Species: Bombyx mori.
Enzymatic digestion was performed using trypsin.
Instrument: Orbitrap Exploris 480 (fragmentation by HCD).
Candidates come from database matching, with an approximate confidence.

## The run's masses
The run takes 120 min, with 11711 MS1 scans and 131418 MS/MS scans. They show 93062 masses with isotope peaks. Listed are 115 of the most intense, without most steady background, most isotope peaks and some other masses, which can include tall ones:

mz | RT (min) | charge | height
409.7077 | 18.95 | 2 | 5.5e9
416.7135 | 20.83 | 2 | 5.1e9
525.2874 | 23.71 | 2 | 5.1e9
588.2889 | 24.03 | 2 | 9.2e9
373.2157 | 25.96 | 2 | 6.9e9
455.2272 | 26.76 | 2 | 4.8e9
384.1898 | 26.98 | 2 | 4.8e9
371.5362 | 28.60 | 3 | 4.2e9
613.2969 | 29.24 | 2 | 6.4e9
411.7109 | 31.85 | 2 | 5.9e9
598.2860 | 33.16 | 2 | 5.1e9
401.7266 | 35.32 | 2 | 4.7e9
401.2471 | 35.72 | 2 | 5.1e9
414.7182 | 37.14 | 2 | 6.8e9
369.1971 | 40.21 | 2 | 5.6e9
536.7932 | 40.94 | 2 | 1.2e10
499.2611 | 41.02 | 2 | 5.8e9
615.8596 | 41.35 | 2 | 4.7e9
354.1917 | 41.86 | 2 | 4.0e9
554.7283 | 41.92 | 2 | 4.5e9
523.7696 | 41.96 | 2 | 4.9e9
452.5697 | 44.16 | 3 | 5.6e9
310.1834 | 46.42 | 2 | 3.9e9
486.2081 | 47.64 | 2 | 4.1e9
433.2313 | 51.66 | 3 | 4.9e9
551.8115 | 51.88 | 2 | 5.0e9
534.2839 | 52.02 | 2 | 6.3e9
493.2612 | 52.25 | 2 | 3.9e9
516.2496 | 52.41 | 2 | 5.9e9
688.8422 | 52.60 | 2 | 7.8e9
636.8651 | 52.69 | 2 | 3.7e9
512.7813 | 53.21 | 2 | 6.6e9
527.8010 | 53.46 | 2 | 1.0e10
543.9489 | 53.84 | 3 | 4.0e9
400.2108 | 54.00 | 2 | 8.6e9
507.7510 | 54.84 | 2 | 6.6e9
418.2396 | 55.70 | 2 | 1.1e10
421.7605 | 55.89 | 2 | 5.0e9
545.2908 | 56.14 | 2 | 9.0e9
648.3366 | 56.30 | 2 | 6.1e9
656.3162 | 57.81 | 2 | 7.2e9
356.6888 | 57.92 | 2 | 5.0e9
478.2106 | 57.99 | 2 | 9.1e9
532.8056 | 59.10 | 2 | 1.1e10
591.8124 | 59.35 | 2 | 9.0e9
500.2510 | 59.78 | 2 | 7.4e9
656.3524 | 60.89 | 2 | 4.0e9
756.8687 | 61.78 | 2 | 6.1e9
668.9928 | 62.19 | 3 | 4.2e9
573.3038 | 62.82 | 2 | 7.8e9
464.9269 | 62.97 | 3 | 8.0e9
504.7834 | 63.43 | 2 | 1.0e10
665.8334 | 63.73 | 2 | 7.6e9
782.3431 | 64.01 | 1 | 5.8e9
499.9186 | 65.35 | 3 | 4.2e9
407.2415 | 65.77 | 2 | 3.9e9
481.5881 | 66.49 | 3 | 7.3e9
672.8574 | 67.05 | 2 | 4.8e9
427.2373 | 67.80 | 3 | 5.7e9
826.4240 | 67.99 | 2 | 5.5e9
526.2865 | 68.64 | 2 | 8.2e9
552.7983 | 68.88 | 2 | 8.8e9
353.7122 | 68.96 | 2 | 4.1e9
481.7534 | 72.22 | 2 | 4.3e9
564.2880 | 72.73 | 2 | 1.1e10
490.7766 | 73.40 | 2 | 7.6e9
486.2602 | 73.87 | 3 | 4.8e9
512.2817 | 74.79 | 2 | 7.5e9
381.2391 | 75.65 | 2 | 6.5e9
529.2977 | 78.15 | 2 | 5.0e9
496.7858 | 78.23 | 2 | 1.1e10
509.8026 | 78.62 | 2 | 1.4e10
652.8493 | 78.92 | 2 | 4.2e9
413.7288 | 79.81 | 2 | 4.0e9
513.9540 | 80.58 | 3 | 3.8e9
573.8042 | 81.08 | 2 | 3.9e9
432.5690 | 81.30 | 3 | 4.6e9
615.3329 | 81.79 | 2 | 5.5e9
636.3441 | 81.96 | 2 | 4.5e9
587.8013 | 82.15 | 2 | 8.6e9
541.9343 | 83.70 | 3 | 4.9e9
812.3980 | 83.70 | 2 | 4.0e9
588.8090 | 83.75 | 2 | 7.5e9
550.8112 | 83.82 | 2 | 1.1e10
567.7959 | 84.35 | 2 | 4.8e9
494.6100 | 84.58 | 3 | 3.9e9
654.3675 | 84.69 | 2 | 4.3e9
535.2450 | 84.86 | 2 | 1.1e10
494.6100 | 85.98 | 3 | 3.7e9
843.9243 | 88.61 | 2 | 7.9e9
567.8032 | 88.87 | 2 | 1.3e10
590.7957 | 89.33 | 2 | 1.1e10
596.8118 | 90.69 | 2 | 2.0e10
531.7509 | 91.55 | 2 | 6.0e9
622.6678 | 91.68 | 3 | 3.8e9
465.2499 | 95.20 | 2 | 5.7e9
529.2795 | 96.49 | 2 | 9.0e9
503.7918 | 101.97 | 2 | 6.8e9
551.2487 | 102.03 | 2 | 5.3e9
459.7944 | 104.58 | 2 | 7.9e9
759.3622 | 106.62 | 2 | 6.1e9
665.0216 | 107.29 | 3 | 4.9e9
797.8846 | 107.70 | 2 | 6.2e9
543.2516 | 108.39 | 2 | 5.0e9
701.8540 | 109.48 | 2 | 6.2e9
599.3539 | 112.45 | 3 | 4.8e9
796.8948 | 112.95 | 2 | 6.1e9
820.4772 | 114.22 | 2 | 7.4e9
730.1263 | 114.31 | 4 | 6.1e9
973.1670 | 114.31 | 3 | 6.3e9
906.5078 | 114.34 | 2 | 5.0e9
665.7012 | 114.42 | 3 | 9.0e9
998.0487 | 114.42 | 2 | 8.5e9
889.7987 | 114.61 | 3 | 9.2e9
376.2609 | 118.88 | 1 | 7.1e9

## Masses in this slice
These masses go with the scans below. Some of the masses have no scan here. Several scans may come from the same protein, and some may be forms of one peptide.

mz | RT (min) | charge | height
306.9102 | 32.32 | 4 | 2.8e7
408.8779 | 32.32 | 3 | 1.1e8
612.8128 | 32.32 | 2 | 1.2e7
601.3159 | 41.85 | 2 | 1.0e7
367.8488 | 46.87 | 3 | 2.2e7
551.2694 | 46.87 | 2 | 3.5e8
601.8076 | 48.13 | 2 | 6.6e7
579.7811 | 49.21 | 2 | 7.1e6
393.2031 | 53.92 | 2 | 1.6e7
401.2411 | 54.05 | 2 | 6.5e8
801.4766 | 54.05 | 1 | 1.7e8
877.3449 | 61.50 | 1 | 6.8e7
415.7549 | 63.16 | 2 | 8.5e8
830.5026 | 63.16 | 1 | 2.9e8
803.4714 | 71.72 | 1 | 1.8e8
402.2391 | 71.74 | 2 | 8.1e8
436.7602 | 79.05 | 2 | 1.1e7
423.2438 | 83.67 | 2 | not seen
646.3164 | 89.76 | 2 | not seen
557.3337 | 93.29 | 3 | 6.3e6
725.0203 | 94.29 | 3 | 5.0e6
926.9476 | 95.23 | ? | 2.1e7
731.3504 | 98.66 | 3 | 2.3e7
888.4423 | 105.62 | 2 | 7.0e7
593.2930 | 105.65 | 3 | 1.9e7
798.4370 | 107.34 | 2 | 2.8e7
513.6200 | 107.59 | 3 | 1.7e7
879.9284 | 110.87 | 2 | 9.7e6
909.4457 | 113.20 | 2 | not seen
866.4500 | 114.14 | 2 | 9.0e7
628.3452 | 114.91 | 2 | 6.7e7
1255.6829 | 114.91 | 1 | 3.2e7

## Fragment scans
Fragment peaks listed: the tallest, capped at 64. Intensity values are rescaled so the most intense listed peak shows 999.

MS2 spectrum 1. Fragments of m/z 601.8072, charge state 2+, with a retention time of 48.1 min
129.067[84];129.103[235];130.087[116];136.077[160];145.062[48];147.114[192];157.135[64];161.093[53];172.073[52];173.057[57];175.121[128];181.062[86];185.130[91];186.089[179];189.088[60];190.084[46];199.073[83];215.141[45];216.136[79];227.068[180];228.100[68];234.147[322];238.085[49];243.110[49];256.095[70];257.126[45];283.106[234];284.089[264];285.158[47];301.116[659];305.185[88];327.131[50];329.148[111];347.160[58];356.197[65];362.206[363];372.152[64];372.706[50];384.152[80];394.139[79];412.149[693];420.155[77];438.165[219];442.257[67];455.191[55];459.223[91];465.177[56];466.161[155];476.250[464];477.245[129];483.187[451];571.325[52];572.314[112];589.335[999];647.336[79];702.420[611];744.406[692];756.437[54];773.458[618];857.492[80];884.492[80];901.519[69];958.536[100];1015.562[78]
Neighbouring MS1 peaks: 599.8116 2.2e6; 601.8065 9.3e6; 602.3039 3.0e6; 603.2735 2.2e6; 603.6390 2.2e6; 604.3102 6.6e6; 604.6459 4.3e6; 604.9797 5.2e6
Assigned peaks: 589.335 (y(6)); 412.149 (b(4)-H2O); 301.116 (internal N[Deamidated]GQ); 773.458 (y(8)); 702.420 (y(7)); 476.250 (y(5)); 483.187 (b(5)-H2O); 362.206 (y(4)); 234.147 (y(2)); 284.089 (b(3)-H2O); 129.103 (y(1)-H2O); 147.114 (y(1)); 227.068 (b(2)-H2O); 186.089 (internal GQ); 130.087 (y(1)-NH3); 572.314 (y(6)-NH3); 958.536 (y(10)); 459.223 (y(5)-NH3); 185.130 (internal AI); 305.185 (y(3)); 129.067 (internal GA); 884.492 (y(9)-NH3); 216.136 (y(2)-H2O); 901.519 (y(9)); 442.257 (y(9)-H2O++); 356.197 (internal LNGA); 157.135 (internal AI-CO); 372.152 (internal N[Deamidated]GQA); 173.057 (internal N[Deamidated]G); 756.437 (y(8)-NH3); 571.325 (y(6)-H2O); 172.073 (internal NG); 243.110 (internal NGA); 145.062 (internal N[Deamidated]G-CO); 285.158 (internal LNG); 257.126 (internal GQA)
Match: EN[Deamidated]GQAILNGASK
P(correct): 98%
Close rivals: none in contention

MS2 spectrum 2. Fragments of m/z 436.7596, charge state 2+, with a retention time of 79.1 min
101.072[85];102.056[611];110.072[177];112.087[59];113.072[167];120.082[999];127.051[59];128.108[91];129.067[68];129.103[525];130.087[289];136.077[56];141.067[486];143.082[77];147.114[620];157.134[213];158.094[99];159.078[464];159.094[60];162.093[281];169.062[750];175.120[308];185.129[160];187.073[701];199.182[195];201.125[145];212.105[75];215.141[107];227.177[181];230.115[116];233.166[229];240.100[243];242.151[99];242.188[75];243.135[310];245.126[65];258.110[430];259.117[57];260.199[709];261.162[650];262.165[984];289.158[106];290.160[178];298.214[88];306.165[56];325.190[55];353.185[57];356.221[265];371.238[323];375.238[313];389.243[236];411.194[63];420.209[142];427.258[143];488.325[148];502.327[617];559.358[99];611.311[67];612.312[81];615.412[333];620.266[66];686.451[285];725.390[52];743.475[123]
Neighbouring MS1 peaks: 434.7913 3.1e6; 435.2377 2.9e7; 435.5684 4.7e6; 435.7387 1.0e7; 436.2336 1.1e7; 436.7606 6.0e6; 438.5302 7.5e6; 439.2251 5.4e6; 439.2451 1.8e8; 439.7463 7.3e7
Assigned peaks: 169.062 (b(2)-H2O); 260.199 (y(2)); 187.073 (b(2)); 147.114 (y(1)); 502.327 (y(4)); 102.056 (a(1)); 129.103 (y(1)-H2O); 159.078 (a(2)); 258.110 (b(3)); 615.412 (y(5)); 243.135 (internal IE); 130.087 (y(1)-NH3); 686.451 (y(6)); 356.221 (internal IIE); 240.100 (b(3)-H2O); 389.243 (y(3)); 157.134 (internal AI-CO); 199.182 (internal II-CO); 227.177 (internal II); 185.129 (internal AI); 427.258 (internal AIIE); 743.475 (y(7)); 230.115 (a(3)); 215.141 (internal IE-CO); 242.151 (internal GAI); 298.214 (internal AII); 101.072 (internal GA-CO); 242.188 (y(2)-H2O); 129.067 (internal GA); 353.185 (b(4)-H2O)
Match: [Acetyl]-SGAIIELK
P(correct): 85%
Close rivals: other (15%)

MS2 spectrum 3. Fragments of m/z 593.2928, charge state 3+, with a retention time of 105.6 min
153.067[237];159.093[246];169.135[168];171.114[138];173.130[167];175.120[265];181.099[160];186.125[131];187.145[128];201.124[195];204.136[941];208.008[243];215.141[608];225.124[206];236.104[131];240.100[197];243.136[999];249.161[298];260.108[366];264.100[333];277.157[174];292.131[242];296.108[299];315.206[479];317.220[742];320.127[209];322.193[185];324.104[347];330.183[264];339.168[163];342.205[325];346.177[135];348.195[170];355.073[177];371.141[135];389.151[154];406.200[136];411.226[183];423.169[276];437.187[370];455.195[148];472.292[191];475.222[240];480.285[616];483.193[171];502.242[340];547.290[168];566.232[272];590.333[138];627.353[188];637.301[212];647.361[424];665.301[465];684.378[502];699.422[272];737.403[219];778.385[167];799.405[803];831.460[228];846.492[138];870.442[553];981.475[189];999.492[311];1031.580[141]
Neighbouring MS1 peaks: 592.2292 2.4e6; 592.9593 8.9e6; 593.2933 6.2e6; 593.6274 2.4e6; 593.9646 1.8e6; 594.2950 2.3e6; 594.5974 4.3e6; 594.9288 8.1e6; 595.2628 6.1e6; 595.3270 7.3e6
Assigned peaks: 243.136 (b(2)); 204.136 (y(2)); 799.405 (y(7)); 317.220 (y(3)); 480.285 (y(4)); 215.141 (a(2)); 870.442 (y(8)); 684.378 (y(6)); 665.301 (b(5)); 437.187 (internal C[Carbamidomethyl]YI); 260.108 (internal VC[Carbamidomethyl]); 324.104 (internal C[Carbamidomethyl]Y); 502.242 (b(4)); 342.205 (b(3)); 999.492 (y(9)); 296.108 (internal C[Carbamidomethyl]Y-CO); 249.161 (internal YI-CO); 566.232 (internal C[Carbamidomethyl]YIE); 320.127 (internal N[Deamidated]GF); 225.124 (b(2)-H2O); 981.475 (y(9)-H2O); 627.353 (y(5)); 277.157 (internal YI); 483.193 (internal N[Deamidated]GFY); 778.385 (b(6)); 389.151 (internal EVC[Carbamidomethyl]); 171.114 (internal LG); 406.200 (internal YIE); 371.141 (internal EVC[Carbamidomethyl]-H2O); 186.125 (y(2)-H2O)
Match: LEVC[Carbamidomethyl]YIEAN[Deamidated]GFYLGK isolated at M+1
P(correct): 90%
Close rivals: none in contention

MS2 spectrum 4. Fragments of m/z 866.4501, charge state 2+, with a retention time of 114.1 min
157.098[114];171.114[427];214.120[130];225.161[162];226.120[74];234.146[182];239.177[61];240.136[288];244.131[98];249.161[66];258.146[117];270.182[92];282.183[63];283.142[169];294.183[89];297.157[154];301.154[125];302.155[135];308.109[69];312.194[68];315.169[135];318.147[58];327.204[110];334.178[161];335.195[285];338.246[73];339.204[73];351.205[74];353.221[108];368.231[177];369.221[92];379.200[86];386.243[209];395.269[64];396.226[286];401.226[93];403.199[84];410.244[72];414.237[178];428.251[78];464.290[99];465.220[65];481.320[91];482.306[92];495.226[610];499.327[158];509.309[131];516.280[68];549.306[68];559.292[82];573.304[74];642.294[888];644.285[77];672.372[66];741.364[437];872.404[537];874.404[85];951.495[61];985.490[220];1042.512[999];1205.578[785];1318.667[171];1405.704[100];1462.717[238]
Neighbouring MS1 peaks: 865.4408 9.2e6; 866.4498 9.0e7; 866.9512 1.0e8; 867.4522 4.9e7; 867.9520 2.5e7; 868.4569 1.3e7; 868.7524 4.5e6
Assigned peaks: 1042.512 (y(9)); 642.294 (y(5)); 1205.578 (y(10)); 495.226 (y(4)); 872.404 (y(7)); 741.364 (y(6)); 171.114 (b(2)); 240.136 (internal GSL-H2O); 396.226 (b(5)-H2O); 335.195 (y(3)); 1462.717 (y(13)); 985.490 (y(8)); 386.243 (a(5)); 234.146 (y(2)); 414.237 (b(5)); 1318.667 (y(11)); 334.178 (internal LYG); 302.155 (internal GLM); 509.309 (b(6)-H2O); 214.120 (internal GVG); 301.154 (internal GVGS); 258.146 (internal GSL); 157.098 (internal GV); 327.204 (b(4)); 1405.704 (y(12)); 244.131 (internal VGS); 401.226 (internal GLMV); 270.182 (b(3)); 226.120 (internal VGS-H2O); 308.109 (internal FC[Carbamidomethyl]); 672.372 (b(7)-H2O); 465.220 (internal YGLM)
Match: IGVGSLYGLMVFC[Carbamidomethyl]TSK
P(correct): 99%
Close rivals: none in contention

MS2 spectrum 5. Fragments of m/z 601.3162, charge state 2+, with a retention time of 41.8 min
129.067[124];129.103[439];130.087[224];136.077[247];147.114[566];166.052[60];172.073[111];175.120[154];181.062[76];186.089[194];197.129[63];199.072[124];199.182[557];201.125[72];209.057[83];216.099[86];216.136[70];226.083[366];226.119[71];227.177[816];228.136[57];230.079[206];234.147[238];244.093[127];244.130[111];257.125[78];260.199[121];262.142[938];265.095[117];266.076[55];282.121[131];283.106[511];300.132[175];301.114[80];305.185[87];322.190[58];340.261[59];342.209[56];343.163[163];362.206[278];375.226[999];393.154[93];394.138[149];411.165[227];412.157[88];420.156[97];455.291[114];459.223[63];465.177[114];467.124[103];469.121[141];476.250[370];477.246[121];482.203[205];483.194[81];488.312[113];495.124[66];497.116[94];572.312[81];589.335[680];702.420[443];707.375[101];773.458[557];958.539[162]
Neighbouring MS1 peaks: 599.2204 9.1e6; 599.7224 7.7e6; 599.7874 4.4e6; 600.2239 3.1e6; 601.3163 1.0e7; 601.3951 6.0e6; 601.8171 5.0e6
Compared with scan 1, this peptide measures about 0.98 Da lighter. Recurring here: that scan's y(2), y(3), y(4), y(5), y(6), y(7), y(8) and y(10).
Assigned peaks: 227.177 (internal IL); 589.335 (y(6)); 147.114 (y(1)); 773.458 (y(8)); 199.182 (internal IL-CO); 283.106 (b(3)-H2O); 702.420 (y(7)); 129.103 (y(1)-H2O); 476.250 (y(5)); 226.083 (b(2)-H2O); 362.206 (y(4)); 234.147 (y(2)); 411.165 (b(4)-H2O); 130.087 (y(1)-NH3); 482.203 (b(5)-H2O); 186.089 (internal GQ); 300.132 (internal NGQ); 958.539 (y(10)); 244.093 (b(2)); 129.067 (internal GA); 172.073 (internal NG); 305.185 (y(3)); 216.099 (a(2)); 572.312 (y(6)-NH3); 301.114 (b(3)); 257.125 (internal GQA); 216.136 (y(2)-H2O); 459.223 (y(5)-NH3); 228.136 (internal LN)
Match: ENGQAILNGASK
P(correct): 99%
Close rivals: none in contention

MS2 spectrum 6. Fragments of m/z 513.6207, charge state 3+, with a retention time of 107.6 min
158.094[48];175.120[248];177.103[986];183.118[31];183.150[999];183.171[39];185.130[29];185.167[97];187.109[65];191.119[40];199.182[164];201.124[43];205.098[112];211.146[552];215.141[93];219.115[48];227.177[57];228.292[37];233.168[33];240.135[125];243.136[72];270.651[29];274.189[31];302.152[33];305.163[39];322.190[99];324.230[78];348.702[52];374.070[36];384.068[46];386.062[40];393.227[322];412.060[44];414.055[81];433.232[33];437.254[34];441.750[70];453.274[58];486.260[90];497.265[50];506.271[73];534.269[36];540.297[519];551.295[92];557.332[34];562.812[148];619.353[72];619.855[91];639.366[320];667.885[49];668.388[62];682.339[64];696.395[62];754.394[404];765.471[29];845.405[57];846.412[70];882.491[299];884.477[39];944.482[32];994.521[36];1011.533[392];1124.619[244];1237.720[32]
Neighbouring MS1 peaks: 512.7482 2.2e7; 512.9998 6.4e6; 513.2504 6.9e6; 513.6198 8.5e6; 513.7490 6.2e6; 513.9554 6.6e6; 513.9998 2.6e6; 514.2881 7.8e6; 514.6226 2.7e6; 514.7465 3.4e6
Assigned peaks: 183.150 (internal PI-CO); 177.103 (a(2)); 211.146 (internal PI); 540.297 (y(4)); 754.394 (y(6)); 1011.533 (y(8)); 393.227 (y(3)); 639.366 (y(5)); 882.491 (y(7)); 175.120 (y(1)); 1124.619 (y(9)); 199.182 (internal II-CO); 562.812 (y(9)++); 205.098 (b(2)); 322.190 (y(2)); 215.141 (internal IE-CO); 619.855 (y(10)++ 13C); 486.260 (internal IEKD); 324.230 (internal PII); 506.271 (y(8)++); 619.353 (y(10)++); 243.136 (internal IE); 441.750 (y(7)++); 696.395 (internal PIIEKD); 668.388 (y(11)++ 13C); 453.274 (internal PIIE); 227.177 (internal II); 497.265 (y(8)-H2O++); 667.885 (y(11)++); 219.115 (internal FA); 158.094 (y(1)-NH3); 191.119 (internal FA-CO); 305.163 (y(2)-NH3); 302.152 (b(3)); 433.232 (y(7)-NH3++); 270.651 (y(4)++)
Match: GFPIIEKDVFAFR
P(correct): 99%
Close rivals: none in contention

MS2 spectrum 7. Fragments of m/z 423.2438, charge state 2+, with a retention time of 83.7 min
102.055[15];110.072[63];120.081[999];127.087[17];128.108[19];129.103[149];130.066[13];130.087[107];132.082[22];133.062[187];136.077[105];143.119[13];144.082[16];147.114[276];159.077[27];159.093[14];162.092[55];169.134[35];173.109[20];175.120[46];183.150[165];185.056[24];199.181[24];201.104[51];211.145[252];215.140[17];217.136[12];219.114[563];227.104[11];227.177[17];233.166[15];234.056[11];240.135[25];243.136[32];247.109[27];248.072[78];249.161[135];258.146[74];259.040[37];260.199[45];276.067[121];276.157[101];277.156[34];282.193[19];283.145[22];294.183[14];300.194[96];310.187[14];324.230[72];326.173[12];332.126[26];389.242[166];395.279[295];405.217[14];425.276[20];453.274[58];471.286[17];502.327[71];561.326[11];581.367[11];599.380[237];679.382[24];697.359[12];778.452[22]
Assigned peaks: 120.081 (imm. F); 219.114 (a(2)); 147.114 (y(1)); 211.145 (internal PI); 599.380 (y(5)); 389.242 (y(3)); 183.150 (internal PI-CO); 129.103 (y(1)-H2O); 130.087 (y(1)-NH3); 276.157 (y(2)); 300.194 (y(5)++); 258.146 (y(2)-H2O); 324.230 (internal PII); 502.327 (y(4)); 453.274 (internal PIIE); 243.136 (internal IE); 247.109 (b(2)); 199.181 (internal II-CO); 227.177 (internal II); 215.140 (internal IE-CO); 102.055 (imm. E); 581.367 (y(5)-H2O)
Match: [Acetyl]-GFPIIEK
P(correct): 85%
Close rivals: other (15%)

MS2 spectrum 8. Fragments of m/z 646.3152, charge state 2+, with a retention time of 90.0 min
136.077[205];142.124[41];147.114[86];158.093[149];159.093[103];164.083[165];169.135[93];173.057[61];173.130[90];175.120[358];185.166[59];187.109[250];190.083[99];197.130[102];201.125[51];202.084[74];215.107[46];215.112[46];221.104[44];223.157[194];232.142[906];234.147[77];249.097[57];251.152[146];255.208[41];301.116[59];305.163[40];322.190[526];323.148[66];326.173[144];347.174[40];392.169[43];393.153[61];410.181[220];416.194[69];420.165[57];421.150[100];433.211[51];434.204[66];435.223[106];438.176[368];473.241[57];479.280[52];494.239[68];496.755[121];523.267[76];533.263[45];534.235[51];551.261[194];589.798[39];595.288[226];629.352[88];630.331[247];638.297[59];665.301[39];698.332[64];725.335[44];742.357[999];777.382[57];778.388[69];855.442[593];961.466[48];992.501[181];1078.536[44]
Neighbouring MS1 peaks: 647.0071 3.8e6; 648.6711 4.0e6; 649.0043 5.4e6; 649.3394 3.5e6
Assigned peaks: 742.357 (y(6)); 232.142 (y(2)); 855.442 (y(7)); 175.120 (y(1)); 595.288 (y(5)); 223.157 (internal HI-CO); 992.501 (y(8)); 158.093 (y(1)-NH3); 251.152 (internal HI); 496.755 (y(8)++); 494.239 (y(4)); 323.148 (internal GQH); 173.057 (internal DG); 420.165 (b(4)-NH3); 725.335 (y(6)-NH3); 347.174 (y(3))
Match: NGQHIFTFDGR
P(correct): 99%
Close rivals: none in contention

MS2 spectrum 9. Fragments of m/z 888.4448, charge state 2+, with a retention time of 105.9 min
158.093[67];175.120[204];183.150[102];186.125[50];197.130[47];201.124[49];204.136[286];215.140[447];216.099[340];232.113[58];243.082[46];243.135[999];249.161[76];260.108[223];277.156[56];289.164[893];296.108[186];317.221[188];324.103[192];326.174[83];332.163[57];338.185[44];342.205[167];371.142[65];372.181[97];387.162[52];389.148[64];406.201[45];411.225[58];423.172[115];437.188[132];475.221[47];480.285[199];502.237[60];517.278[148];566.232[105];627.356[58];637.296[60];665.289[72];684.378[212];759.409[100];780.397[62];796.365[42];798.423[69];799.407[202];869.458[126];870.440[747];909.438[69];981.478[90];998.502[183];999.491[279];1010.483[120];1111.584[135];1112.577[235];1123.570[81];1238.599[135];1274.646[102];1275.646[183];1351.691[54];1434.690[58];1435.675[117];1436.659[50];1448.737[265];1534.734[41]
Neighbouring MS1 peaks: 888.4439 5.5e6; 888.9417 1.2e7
Assigned peaks: 243.135 (b(2)); 215.140 (a(2)); 204.136 (y(2)); 684.378 (y(6)); 480.285 (y(4)); 317.221 (y(3)); 998.502 (y(9)); 342.205 (b(3)); 1111.584 (y(10)); 437.188 (internal C[Carbamidomethyl]YI); 869.458 (y(8)); 423.172 (internal VC[Carbamidomethyl]Y); 566.232 (internal C[Carbamidomethyl]YIE); 1274.646 (y(11)); 981.478 (y(9)-NH3); 798.423 (y(7)); 502.237 (b(4)); 627.356 (y(5)); 1434.690 (y(12)); 186.125 (y(2)-H2O); 406.201 (internal YIE)
Match: LEVC[Carbamidomethyl]YIEANGFYLGK
P(correct): 99%
Close rivals: none in contention

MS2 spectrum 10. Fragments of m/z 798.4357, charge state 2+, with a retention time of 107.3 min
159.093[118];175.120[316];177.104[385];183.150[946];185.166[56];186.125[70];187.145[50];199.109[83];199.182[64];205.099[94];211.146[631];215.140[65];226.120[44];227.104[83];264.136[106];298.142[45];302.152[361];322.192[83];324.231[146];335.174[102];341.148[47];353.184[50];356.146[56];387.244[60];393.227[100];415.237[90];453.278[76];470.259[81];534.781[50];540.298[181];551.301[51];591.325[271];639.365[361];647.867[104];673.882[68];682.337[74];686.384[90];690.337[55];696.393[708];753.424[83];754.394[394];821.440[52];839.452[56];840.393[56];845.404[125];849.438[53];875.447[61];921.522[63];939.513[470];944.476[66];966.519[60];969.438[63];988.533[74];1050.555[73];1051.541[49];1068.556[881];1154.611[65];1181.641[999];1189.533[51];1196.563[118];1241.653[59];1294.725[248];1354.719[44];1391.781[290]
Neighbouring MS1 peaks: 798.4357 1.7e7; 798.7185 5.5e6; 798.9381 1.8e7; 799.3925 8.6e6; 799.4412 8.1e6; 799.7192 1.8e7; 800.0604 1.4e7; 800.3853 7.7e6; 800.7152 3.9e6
Relative to scan 6, this peptide measures about 57.02 Da heavier. Recurring here: scan 6's b(2), b(3), y(1), y(2), y(3), y(4), y(5) and y(6). Shifted by that mass, divided by the ion's charge: scan 6's y(7) to 939.513, y(7)++ to 470.259, y(8) to 1068.556, y(8)++ to 534.781, y(9) to 1181.641.
Assigned peaks: 1181.641 (y(9)); 183.150 (internal PI-CO); 1068.556 (y(8)); 696.393 (y(11)++); 211.146 (internal PI); 939.513 (y(7)); 754.394 (y(6)); 177.104 (a(2)); 302.152 (b(3)); 639.365 (y(5)); 175.120 (y(1)); 1391.781 (y(11)); 591.325 (y(9)++); 1294.725 (y(10)); 540.298 (y(4)); 324.231 (internal PII); 647.867 (y(10)++); 393.227 (y(3)); 205.099 (b(2)); 415.237 (b(4)); 322.192 (y(2)); 753.424 (internal PIIEK[Carbamidomethyl]D); 470.259 (y(7)++); 453.278 (internal PIIE); 387.244 (a(4)); 534.781 (y(8)++)
Match: GFPIIEK[Carbamidomethyl]DVFAFR
P(correct): 75%
Close rivals: other (25%)

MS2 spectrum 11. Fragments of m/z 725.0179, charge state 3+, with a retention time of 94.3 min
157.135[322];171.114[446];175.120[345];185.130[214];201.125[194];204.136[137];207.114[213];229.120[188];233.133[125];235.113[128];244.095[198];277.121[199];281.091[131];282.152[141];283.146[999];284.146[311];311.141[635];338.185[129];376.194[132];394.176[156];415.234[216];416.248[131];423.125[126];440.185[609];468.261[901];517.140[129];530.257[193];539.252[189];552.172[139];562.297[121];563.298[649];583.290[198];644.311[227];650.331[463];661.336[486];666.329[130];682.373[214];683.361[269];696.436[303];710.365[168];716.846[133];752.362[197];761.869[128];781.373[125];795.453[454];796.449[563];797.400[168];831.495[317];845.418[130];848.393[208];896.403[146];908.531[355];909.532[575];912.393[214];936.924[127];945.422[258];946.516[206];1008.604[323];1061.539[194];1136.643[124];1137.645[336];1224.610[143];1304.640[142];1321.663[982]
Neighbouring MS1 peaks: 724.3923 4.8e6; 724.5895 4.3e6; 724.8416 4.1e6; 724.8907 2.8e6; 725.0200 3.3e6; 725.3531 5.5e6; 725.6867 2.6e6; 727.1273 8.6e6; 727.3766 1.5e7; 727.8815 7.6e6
Assigned peaks: 1321.663 (y(11)); 661.336 (y(11)++); 171.114 (b(2)); 831.495 (y(7)); 945.422 (y(17)++); 415.234 (y(4)); 946.516 (y(8)); 1061.539 (y(9)); 1224.610 (y(10)); 1304.640 (y(11)-NH3); 204.136 (y(2)); 716.846 (y(12)++); 416.248 (y(7)++); 936.924 (y(17)-NH3++)
Match: GLLGDGNNE[Dehydrated]PYDDFRLPNGK
P(correct): 50%
Close rivals: GLLGD[Dehydrated]GNNEPYDDFRLPNGK (40%)
The peaks do not settle the modification site.

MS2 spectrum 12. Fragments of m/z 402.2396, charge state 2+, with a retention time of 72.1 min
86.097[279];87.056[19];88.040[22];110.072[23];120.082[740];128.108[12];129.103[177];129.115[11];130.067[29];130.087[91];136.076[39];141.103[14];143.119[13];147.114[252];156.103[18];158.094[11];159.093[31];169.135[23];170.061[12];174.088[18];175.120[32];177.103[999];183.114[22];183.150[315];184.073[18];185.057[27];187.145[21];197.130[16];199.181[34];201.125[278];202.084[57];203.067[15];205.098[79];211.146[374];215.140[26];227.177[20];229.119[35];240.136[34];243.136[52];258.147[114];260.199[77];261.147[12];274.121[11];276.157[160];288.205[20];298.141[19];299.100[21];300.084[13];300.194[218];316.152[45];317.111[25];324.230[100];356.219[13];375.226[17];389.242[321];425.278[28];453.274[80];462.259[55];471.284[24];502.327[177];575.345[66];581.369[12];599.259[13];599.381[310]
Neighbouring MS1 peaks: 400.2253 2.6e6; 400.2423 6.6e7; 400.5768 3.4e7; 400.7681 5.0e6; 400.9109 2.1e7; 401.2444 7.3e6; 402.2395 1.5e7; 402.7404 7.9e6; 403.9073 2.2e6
Relative to scan 7, this peptide measures about 42.01 Da lighter. Recurring here: scan 7's y(1), y(2), y(3), y(4), y(5) and y(5)++. Shifted by that mass: scan 7's b(2) to 205.098.
Assigned peaks: 177.103 (a(2)); 120.082 (imm. F); 211.146 (internal PI); 389.242 (y(3)); 183.150 (internal PI-CO); 599.381 (y(5)); 86.097 (imm. L/I); 147.114 (y(1)); 300.194 (y(5)++); 129.103 (y(1)-H2O); 502.327 (y(4)); 276.157 (y(2)); 258.147 (y(2)-H2O); 324.230 (internal PII); 130.087 (y(1)-NH3); 453.274 (internal PIIE); 205.098 (b(2)); 243.136 (internal IE); 199.181 (internal II-CO); 215.140 (internal IE-CO); 227.177 (internal II); 356.219 (internal IIE); 581.369 (y(5)-H2O)
Match: GFPIIEK
P(correct): 85%
Close rivals: other (15%)

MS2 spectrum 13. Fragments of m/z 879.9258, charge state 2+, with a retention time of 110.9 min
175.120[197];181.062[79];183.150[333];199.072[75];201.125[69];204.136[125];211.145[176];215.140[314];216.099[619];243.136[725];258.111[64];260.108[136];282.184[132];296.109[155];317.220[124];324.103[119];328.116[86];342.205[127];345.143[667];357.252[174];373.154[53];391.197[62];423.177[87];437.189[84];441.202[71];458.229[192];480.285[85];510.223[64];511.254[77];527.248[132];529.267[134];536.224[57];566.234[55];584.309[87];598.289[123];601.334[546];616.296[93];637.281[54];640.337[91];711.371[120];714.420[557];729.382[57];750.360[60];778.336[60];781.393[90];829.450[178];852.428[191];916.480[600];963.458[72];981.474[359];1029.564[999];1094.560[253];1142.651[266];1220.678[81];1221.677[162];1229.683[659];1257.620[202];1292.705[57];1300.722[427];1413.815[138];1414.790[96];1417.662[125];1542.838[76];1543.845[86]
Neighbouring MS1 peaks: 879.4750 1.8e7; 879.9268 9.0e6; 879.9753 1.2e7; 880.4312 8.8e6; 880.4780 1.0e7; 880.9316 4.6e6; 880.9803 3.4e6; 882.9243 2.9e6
Relative to scan 9, this peptide measures about 17.04 Da lighter. The peaks in common include scan 9's b(2), b(3), y(2), y(3) and y(4). Moved by the same mass: that scan's y(7) to 781.393, y(8) to 852.428, y(9) to 981.474, y(10) to 1094.560, y(11) to 1257.620.
Assigned peaks: 243.136 (b(2)); 981.474 (y(9)); 215.140 (a(2)); 1094.560 (y(10)); 1257.620 (y(11)); 852.428 (y(8)); 342.205 (b(3)); 204.136 (y(2)); 1417.662 (y(12)); 317.220 (y(3)); 781.393 (y(7)); 480.285 (y(4)); 437.189 (internal C[Carbamidomethyl]YI); 963.458 (y(9)-H2O); 391.197 (y(7)++); 566.234 (internal C[Carbamidomethyl]YIE); 373.154 (internal AN[Ammonia-loss]GF)
Match: LEVC[Carbamidomethyl]YIEAN[Ammonia-loss]GFYLGK
P(correct): 70%
Close rivals: other (30%)

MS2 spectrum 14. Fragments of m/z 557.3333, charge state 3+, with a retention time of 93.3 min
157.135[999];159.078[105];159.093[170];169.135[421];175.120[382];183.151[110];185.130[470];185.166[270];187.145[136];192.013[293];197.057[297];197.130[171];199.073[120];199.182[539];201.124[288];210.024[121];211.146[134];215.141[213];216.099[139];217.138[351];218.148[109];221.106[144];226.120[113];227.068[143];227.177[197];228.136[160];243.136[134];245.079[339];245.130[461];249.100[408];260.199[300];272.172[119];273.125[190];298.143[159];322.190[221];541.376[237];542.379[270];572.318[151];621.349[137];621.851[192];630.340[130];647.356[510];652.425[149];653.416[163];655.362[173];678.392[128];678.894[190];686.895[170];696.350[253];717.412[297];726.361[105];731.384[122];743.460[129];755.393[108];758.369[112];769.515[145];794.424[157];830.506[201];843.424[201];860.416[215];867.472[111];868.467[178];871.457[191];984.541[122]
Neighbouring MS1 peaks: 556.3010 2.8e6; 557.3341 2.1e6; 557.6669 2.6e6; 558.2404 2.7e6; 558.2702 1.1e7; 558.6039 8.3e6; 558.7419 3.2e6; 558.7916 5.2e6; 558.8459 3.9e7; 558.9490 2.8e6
Against scan 2, the neutral mass is about 797.47 Da heavier. The peaks in common include scan 2's y(2) and y(7). Shifted by that mass: scan 2's b(2) to 984.541 (b(9) here).
Assigned peaks: 157.135 (a(2)); 185.130 (b(2)); 260.199 (y(2)); 830.506 (y(8)); 621.851 (y(11)-H2O++ 13C); 655.362 (b(6)); 686.895 (y(12)++); 621.349 (y(11)-H2O++); 630.340 (y(11)++); 743.460 (y(7)); 984.541 (b(9))
Match: ALILEDK[Carbamidomethyl]SGAIIELK
P(correct): 65%
Close rivals: ALILED[Carbamidomethyl]KSGAIIELK (5%); other (30%)
The peaks do not settle the modification site.

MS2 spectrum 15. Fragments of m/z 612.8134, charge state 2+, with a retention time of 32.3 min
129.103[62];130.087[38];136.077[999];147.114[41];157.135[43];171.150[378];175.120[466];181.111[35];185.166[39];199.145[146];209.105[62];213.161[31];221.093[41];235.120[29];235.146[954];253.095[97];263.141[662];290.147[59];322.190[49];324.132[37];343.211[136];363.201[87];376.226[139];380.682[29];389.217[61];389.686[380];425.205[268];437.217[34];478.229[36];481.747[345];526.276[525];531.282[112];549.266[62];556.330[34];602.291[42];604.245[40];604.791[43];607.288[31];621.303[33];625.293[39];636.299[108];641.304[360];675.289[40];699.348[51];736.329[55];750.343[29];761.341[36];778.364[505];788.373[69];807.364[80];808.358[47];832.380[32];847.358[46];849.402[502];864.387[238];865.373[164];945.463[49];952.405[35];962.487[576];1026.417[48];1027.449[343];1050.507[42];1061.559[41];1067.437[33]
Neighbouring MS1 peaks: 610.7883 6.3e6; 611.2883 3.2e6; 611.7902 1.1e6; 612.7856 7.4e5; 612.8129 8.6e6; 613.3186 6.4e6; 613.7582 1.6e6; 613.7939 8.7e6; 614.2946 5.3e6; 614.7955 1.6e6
Assigned peaks: 136.077 (imm. Y); 235.146 (a(2)); 263.141 (b(2)); 962.487 (y(8)); 526.276 (y(4)); 778.364 (y(6)); 849.402 (y(7)); 175.120 (y(1)); 389.686 (y(6)++); 641.304 (y(5)); 481.747 (y(8)++); 425.205 (y(7)++); 376.226 (b(3)); 531.282 (y(9)++); 253.095 (internal HD); 209.105 (internal AH); 389.217 (y(3)); 290.147 (y(2)); 699.348 (b(6)); 322.190 (internal LAH); 945.463 (y(8)-NH3); 1050.507 (b(9)); 1061.559 (y(9)); 185.166 (internal VL-CO); 324.132 (internal AHD); 761.341 (y(6)-NH3); 181.111 (internal AH-CO); 437.217 (internal LAHD); 832.380 (y(7)-NH3); 213.161 (internal VL); 380.682 (y(6)-H2O++)
Match: YVLAHDHVDR
P(correct): 99%
Close rivals: none in contention
Another precursor seems to contribute: VVYGGNSADSTR [z=2] - 199.145 (b(2)); 363.201 (y(3)); 478.229 (y(4)); 549.266 (y(5)); 636.299 (y(6)); 750.343 (y(7)); 807.364 (y(8)); 864.387 (y(9)); 1027.449 (y(10))

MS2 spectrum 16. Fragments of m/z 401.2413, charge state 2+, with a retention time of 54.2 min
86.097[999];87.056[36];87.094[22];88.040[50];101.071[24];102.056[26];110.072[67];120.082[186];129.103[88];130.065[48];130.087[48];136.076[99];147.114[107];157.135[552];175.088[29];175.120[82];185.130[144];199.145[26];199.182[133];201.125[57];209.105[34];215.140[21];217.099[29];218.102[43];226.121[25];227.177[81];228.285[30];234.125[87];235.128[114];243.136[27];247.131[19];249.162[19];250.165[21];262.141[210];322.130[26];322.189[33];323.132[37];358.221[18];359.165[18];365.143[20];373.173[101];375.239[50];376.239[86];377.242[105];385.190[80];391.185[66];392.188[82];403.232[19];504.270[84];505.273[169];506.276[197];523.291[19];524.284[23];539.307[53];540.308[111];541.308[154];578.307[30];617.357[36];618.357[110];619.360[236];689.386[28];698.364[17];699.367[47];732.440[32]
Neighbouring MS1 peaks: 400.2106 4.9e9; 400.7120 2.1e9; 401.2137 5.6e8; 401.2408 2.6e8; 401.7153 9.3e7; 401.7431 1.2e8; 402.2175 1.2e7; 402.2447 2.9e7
Assigned peaks: 86.097 (imm. L/I); 157.135 (a(2)); 262.141 (y(2)); 185.130 (b(2)); 199.182 (internal LI-CO); 147.114 (y(1)); 373.173 (y(3)-H2O); 129.103 (y(1)-H2O); 504.270 (y(4)); 227.177 (internal LI); 391.185 (y(3)); 88.040 (imm. D); 130.087 (y(1)-NH3); 617.357 (y(5)); 243.136 (internal LE); 102.056 (imm. E); 215.140 (internal LE-CO)
Match: ALILEDK
P(correct): 98%
Close rivals: none in contention

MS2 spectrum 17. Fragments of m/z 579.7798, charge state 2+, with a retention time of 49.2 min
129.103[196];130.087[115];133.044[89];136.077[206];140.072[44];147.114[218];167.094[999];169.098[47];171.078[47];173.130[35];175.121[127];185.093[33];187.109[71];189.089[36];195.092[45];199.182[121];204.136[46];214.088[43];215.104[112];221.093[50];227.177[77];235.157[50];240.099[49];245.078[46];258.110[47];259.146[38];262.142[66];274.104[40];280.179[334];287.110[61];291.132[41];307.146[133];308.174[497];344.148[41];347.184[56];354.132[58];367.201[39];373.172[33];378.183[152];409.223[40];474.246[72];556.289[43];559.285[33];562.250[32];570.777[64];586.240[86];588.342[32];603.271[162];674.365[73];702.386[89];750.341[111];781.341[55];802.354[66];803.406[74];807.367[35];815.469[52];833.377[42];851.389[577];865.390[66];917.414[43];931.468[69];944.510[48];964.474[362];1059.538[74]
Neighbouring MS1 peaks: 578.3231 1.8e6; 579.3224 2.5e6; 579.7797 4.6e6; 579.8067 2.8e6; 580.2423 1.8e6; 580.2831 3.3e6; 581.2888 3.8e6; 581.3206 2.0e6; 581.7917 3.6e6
Assigned peaks: 167.094 (a(1)); 851.389 (y(7)); 308.174 (b(2)); 964.474 (y(8)); 280.179 (a(2)); 603.271 (y(5)); 175.121 (y(1)); 750.341 (y(6)); 133.044 (imm. C(cam)); 586.240 (y(5)-NH3); 570.777 (parent-H2O++); 556.289 (b(4)); 833.377 (y(7)-H2O); 409.223 (b(3))
Match: H[Carbamidomethyl]LTFPGNC[Carbamidomethyl]R
P(correct): 85%
Close rivals: other (15%)

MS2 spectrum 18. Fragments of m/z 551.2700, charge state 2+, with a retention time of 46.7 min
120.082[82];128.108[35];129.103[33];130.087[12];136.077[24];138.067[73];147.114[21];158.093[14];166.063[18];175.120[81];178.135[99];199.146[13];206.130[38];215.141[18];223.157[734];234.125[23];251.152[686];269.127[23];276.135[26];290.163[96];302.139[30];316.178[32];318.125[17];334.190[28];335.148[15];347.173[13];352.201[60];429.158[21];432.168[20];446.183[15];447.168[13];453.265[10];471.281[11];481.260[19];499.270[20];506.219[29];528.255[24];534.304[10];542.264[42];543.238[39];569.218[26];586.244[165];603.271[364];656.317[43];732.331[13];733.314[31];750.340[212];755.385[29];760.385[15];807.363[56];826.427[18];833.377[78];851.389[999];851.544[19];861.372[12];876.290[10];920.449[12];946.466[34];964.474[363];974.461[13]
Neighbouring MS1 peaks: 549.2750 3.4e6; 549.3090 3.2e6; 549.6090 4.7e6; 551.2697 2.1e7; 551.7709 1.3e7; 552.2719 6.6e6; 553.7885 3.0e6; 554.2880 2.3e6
Against scan 17, the neutral mass is about 57.02 Da lighter. Recurring here: scan 17's y(1), y(5), y(6), y(7) and y(8). Shifted by that mass: that scan's b(2) to 251.152, b(3) to 352.201, b(4) to 499.270.
Assigned peaks: 851.389 (y(7)); 223.157 (a(2)); 251.152 (b(2)); 603.271 (y(5)); 964.474 (y(8)); 750.340 (y(6)); 586.244 (y(5)-NH3); 120.082 (imm. F); 175.120 (y(1)); 833.377 (y(7)-H2O); 352.201 (b(3)); 542.264 (parent-H2O++); 946.466 (y(8)-H2O); 733.314 (y(6)-NH3); 302.139 (y(5)++); 506.219 (y(4)); 334.190 (b(3)-H2O); 269.127 (internal PGN); 429.158 (internal PGNC[Carbamidomethyl]); 499.270 (b(4)); 432.168 (y(3)-NH3); 481.260 (b(4)-H2O); 215.141 (internal LT); 318.125 (y(2)-NH3); 335.148 (y(2)); 158.093 (y(1)-NH3)
Match: HLTFPGNC[Carbamidomethyl]R
P(correct): 99%
Close rivals: none in contention

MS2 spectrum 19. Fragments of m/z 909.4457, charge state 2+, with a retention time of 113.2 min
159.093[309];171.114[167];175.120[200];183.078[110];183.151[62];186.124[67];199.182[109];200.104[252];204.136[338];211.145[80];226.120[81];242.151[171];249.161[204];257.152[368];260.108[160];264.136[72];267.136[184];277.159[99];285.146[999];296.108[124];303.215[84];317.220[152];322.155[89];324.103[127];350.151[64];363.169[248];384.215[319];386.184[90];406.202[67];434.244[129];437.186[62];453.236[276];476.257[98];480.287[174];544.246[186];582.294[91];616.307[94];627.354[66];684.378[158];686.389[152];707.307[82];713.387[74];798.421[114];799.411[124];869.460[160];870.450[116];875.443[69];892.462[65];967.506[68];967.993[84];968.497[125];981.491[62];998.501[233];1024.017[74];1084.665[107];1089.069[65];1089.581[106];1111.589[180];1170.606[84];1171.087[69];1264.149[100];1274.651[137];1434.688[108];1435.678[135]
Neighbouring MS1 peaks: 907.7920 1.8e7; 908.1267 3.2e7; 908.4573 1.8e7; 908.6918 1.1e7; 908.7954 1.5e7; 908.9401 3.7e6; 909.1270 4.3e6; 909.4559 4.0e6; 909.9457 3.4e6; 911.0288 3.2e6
Relative to scan 9, this peptide measures about 42.00 Da heavier. Shared peaks include that scan's y(5), y(6), y(7), y(8), y(9), y(10), y(11) and y(12). Moved by the same mass: scan 9's b(3) to 384.215, b(4) to 544.246.
Assigned peaks: 285.146 (b(2)); 257.152 (a(2)); 204.136 (y(2)); 384.215 (b(3)); 998.501 (y(9)); 249.161 (internal YI-CO); 544.246 (b(4)); 267.136 (b(2)-H2O); 1111.589 (y(10)); 480.287 (y(4)); 171.114 (internal LG); 869.460 (y(8)); 260.108 (internal VC[Carbamidomethyl]); 684.378 (y(6)); 317.220 (y(3)); 1274.651 (y(11)); 324.103 (internal C[Carbamidomethyl]Y); 296.108 (internal C[Carbamidomethyl]Y-CO); 798.421 (y(7)); 1434.688 (y(12)); 277.159 (internal YI); 707.307 (b(5)); 406.202 (internal YIE); 186.124 (y(2)-H2O); 627.354 (y(5)); 437.186 (internal C[Carbamidomethyl]YI)
Match: [Acetyl]-LEVC[Carbamidomethyl]YIEANGFYLGK
P(correct): 85%
Close rivals: other (15%)

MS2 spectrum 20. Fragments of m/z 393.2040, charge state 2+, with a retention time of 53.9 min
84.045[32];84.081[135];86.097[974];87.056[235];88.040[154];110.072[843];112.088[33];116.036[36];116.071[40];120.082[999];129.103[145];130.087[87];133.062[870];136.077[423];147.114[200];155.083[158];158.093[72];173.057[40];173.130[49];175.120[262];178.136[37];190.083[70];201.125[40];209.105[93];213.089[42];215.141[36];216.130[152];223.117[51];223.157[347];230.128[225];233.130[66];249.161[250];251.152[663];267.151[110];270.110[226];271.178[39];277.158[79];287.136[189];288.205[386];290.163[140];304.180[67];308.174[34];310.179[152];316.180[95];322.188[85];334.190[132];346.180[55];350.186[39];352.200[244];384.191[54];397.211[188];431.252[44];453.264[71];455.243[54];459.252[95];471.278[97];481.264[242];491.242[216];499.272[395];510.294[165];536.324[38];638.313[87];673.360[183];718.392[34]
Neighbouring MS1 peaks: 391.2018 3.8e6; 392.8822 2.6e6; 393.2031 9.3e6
Compared with scan 18, the neutral mass is about 316.13 Da lighter. Recurring here: that scan's b(2), b(3) and b(4). Shifted by that mass: that scan's y(4) to 190.083 (y(2) here), y(5) to 287.136 (y(3) here).
Assigned peaks: 120.082 (imm. F); 86.097 (imm. L/I); 133.062 (y(1)); 110.072 (imm. H); 251.152 (b(2)); 499.272 (b(4)); 223.157 (a(2)); 352.200 (b(3)); 481.264 (b(4)-H2O); 87.056 (imm. N); 270.110 (y(3)-NH3); 287.136 (y(3)); 155.083 (internal PG); 334.190 (b(3)-H2O); 190.083 (y(2)); 346.180 (internal TFP); 173.057 (y(2)-NH3); 116.036 (y(1)-NH3); 215.141 (internal LT)
Match: HLTFPGN
P(correct): 95%
Close rivals: none in contention

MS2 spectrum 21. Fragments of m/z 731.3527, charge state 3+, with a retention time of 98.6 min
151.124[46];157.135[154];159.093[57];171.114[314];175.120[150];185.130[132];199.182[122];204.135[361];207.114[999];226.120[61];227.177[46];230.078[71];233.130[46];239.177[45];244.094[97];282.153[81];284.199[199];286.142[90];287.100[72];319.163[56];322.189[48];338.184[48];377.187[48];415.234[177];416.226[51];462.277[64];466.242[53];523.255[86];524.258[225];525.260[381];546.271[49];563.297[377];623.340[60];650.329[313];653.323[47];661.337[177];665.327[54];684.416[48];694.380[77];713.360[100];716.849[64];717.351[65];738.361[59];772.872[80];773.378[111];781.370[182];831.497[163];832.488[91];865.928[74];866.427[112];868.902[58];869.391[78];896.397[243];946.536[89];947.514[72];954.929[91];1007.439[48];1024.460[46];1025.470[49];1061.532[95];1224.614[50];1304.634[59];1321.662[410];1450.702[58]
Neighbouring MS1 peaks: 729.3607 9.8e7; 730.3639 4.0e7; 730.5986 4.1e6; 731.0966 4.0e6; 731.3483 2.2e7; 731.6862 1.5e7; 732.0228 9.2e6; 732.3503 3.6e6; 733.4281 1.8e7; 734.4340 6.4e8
Assigned peaks: 1321.662 (y(11)); 204.135 (y(2)); 171.114 (b(2)); 284.199 (b(3)); 661.337 (y(11)++); 415.234 (y(4)); 831.497 (y(7)); 1061.532 (y(9)); 954.929 (y(17)++); 286.142 (internal LGD); 287.100 (internal GN[Deamidated]N); 230.078 (internal GDG); 717.351 (y(12)-NH3++); 716.849 (y(12)-H2O++); 1304.634 (y(11)-NH3); 868.902 (y(15)++); 1450.702 (y(12)); 1224.614 (y(10)); 684.416 (y(6))
Match: GLLGDGN[Deamidated]NEPYDDFRLPNGK
P(correct): 55%
Close rivals: GLLGDGNN[Deamidated]EPYDDFRLPNGK (40%)
The peaks do not settle the modification site.

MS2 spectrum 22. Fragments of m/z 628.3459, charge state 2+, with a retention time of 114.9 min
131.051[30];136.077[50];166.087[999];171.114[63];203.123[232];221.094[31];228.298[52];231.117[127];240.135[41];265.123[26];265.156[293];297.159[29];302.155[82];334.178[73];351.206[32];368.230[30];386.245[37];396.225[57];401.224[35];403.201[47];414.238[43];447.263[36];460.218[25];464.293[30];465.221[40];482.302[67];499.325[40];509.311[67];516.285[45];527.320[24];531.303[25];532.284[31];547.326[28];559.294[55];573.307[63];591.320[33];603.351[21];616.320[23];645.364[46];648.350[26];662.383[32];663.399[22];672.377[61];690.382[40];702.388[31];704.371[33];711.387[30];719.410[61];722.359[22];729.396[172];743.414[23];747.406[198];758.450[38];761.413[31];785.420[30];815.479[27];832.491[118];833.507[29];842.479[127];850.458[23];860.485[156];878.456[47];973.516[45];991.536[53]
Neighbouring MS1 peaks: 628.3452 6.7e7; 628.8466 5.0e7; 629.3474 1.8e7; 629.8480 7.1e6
Relative to scan 4, this peptide measures about 476.21 Da lighter. The peaks in common include scan 4's b(2) and b(5). Moved by the same mass: scan 4's y(5) to 166.087 (y(1) here), y(6) to 265.156 (y(2) here).
Assigned peaks: 166.087 (y(1)); 265.156 (y(2)); 203.123 (internal MV-CO); 747.406 (b(8)); 729.396 (b(8)-H2O); 860.485 (b(9)); 842.479 (b(9)-H2O); 231.117 (internal MV); 302.155 (internal GLM); 334.178 (internal LYG); 509.311 (b(6)-H2O); 171.114 (b(2)); 672.377 (b(7)-H2O); 719.410 (a(8)); 396.225 (b(5)-H2O); 991.536 (b(10)); 136.077 (imm. Y); 973.516 (b(10)-H2O); 414.238 (b(5)); 465.221 (internal YGLM); 690.382 (b(7)); 499.325 (a(6)); 386.245 (a(5)); 447.263 (internal LYGL); 401.224 (internal GLMV); 221.094 (internal YG); 527.320 (b(6))
Match: IGVGSLYGLMVF
P(correct): 99%
Close rivals: none in contention

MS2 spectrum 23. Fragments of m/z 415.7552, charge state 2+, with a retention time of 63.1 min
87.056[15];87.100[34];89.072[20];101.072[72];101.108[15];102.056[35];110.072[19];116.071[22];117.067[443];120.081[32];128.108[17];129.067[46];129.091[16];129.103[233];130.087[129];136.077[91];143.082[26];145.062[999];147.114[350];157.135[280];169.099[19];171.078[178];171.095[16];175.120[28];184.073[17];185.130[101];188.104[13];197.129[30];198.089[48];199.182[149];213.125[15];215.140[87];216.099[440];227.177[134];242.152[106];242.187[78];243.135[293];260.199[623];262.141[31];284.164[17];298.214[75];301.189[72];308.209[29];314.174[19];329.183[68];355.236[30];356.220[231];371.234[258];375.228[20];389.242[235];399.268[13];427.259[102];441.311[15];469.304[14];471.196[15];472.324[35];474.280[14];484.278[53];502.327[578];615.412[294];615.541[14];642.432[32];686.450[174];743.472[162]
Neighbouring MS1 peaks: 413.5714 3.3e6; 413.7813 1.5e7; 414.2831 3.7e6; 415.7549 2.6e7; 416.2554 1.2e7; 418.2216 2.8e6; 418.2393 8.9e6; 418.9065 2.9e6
Relative to scan 2, the neutral mass is about 42.01 Da lighter. The peaks in common include that scan's y(1), y(2), y(3), y(4), y(5), y(6) and y(7). Shifted by that mass: scan 2's b(2) to 145.062, b(3) to 216.099.
Assigned peaks: 145.062 (b(2)); 260.199 (y(2)); 502.327 (y(4)); 117.067 (a(2)); 216.099 (b(3)); 147.114 (y(1)); 615.412 (y(5)); 243.135 (internal IE); 157.135 (internal AI-CO); 371.234 (y(3)-H2O); 389.242 (y(3)); 129.103 (y(1)-H2O); 356.220 (internal IIE); 686.450 (y(6)); 743.472 (y(7)); 199.182 (internal II-CO); 227.177 (internal II); 130.087 (y(1)-NH3); 242.152 (internal GAI); 427.259 (internal AIIE); 185.130 (internal AI); 215.140 (internal IE-CO); 242.187 (y(2)-H2O); 298.214 (internal AII); 301.189 (a(4)); 101.072 (internal GA-CO); 329.183 (b(4)); 198.089 (b(3)-H2O); 129.067 (internal GA); 102.056 (imm. E); 355.236 (internal GAII); 308.209 (y(5)++); 101.108 (imm. K); 469.304 (internal IIEL); 188.104 (a(3))
Match: SGAIIELK
P(correct): 99%
Close rivals: none in contention

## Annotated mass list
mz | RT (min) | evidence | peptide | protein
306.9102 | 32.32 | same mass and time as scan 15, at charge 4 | YVLAHDHVDR | Apolipophorins (A0A8R2AKU9)
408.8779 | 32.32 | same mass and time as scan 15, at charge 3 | YVLAHDHVDR | Apolipophorins (A0A8R2AKU9)
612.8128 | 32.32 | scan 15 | YVLAHDHVDR | Apolipophorins (A0A8R2AKU9)
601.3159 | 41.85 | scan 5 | ENGQAILNGASK | Apolipophorins (A0A8R2AKU9)
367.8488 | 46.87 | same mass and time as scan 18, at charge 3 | HLTFPGNC[Carbamidomethyl]R | Apolipophorins (A0A8R2AKU9)
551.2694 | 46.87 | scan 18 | HLTFPGNC[Carbamidomethyl]R | Apolipophorins (A0A8R2AKU9)
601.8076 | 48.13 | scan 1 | EN[Deamidated]GQAILNGASK | Apolipophorins (A0A8R2AKU9)
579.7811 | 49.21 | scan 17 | H[Carbamidomethyl]LTFPGNC[Carbamidomethyl]R | Apolipophorins (A0A8R2AKU9)
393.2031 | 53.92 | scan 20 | HLTFPGN | Apolipophorins (A0A8R2AKU9)
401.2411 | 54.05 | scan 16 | ALILEDK | Apolipophorins (A0A8R2AKU9)
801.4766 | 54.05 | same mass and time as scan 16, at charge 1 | ALILEDK | Apolipophorins (A0A8R2AKU9)
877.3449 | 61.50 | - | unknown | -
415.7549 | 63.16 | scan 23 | SGAIIELK | Apolipophorins (A0A8R2AKU9)
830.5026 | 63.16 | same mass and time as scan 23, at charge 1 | SGAIIELK | Apolipophorins (A0A8R2AKU9)
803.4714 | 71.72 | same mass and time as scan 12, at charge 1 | GFPIIEK | Apolipophorins (A0A8R2AKU9)
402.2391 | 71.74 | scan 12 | GFPIIEK | Apolipophorins (A0A8R2AKU9)
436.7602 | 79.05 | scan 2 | [Acetyl]-SGAIIELK | Apolipophorins (A0A8R2AKU9)
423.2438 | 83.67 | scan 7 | [Acetyl]-GFPIIEK | Apolipophorins (A0A8R2AKU9)
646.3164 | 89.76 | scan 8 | NGQHIFTFDGR | Apolipophorins (A0A8R2AKU9)
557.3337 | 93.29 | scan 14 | ALILEDK[Carbamidomethyl]SGAIIELK (uncertain) | Apolipophorins (A0A8R2AKU9), if the peptide is right
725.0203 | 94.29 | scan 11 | GLLGDGNNE[Dehydrated]PYDDFRLPNGK (site uncertain) | Apolipophorins (A0A8R2AKU9)
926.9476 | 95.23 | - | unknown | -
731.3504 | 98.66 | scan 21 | GLLGDGN[Deamidated]NEPYDDFRLPNGK (site uncertain) | Apolipophorins (A0A8R2AKU9)
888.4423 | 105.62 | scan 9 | LEVC[Carbamidomethyl]YIEANGFYLGK | Apolipophorins (A0A8R2AKU9)
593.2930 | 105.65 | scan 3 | LEVC[Carbamidomethyl]YIEAN[Deamidated]GFYLGK isolated at M+1 | Apolipophorins (A0A8R2AKU9)
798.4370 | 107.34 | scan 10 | GFPIIEK[Carbamidomethyl]DVFAFR (uncertain) | Apolipophorins (A0A8R2AKU9), if the peptide is right
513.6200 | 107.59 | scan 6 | GFPIIEKDVFAFR | Apolipophorins (A0A8R2AKU9)
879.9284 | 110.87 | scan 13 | LEVC[Carbamidomethyl]YIEAN[Ammonia-loss]GFYLGK (uncertain) | Apolipophorins (A0A8R2AKU9), if the peptide is right
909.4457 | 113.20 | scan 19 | [Acetyl]-LEVC[Carbamidomethyl]YIEANGFYLGK | Apolipophorins (A0A8R2AKU9)
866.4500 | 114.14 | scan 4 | IGVGSLYGLMVFC[Carbamidomethyl]TSK | Apolipophorins (A0A8R2AKU9)
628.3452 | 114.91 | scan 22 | IGVGSLYGLMVF | Apolipophorins (A0A8R2AKU9)
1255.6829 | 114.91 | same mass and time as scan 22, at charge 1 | IGVGSLYGLMVF | Apolipophorins (A0A8R2AKU9)

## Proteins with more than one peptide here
- Scans 1, 2, 3, 4, 5, 6, 7, 8, 9, 11, 12, 15, 16, 17, 18, 19, 20, 21, 22 and 23: 13 peptides of Apolipophorins (A0A8R2AKU9). These scans cover residues 2747-2776, 2791-2830, 2836-2866 and 2869-2888 of its 3314 residues. Scans 10, 13 and 14 may belong here too.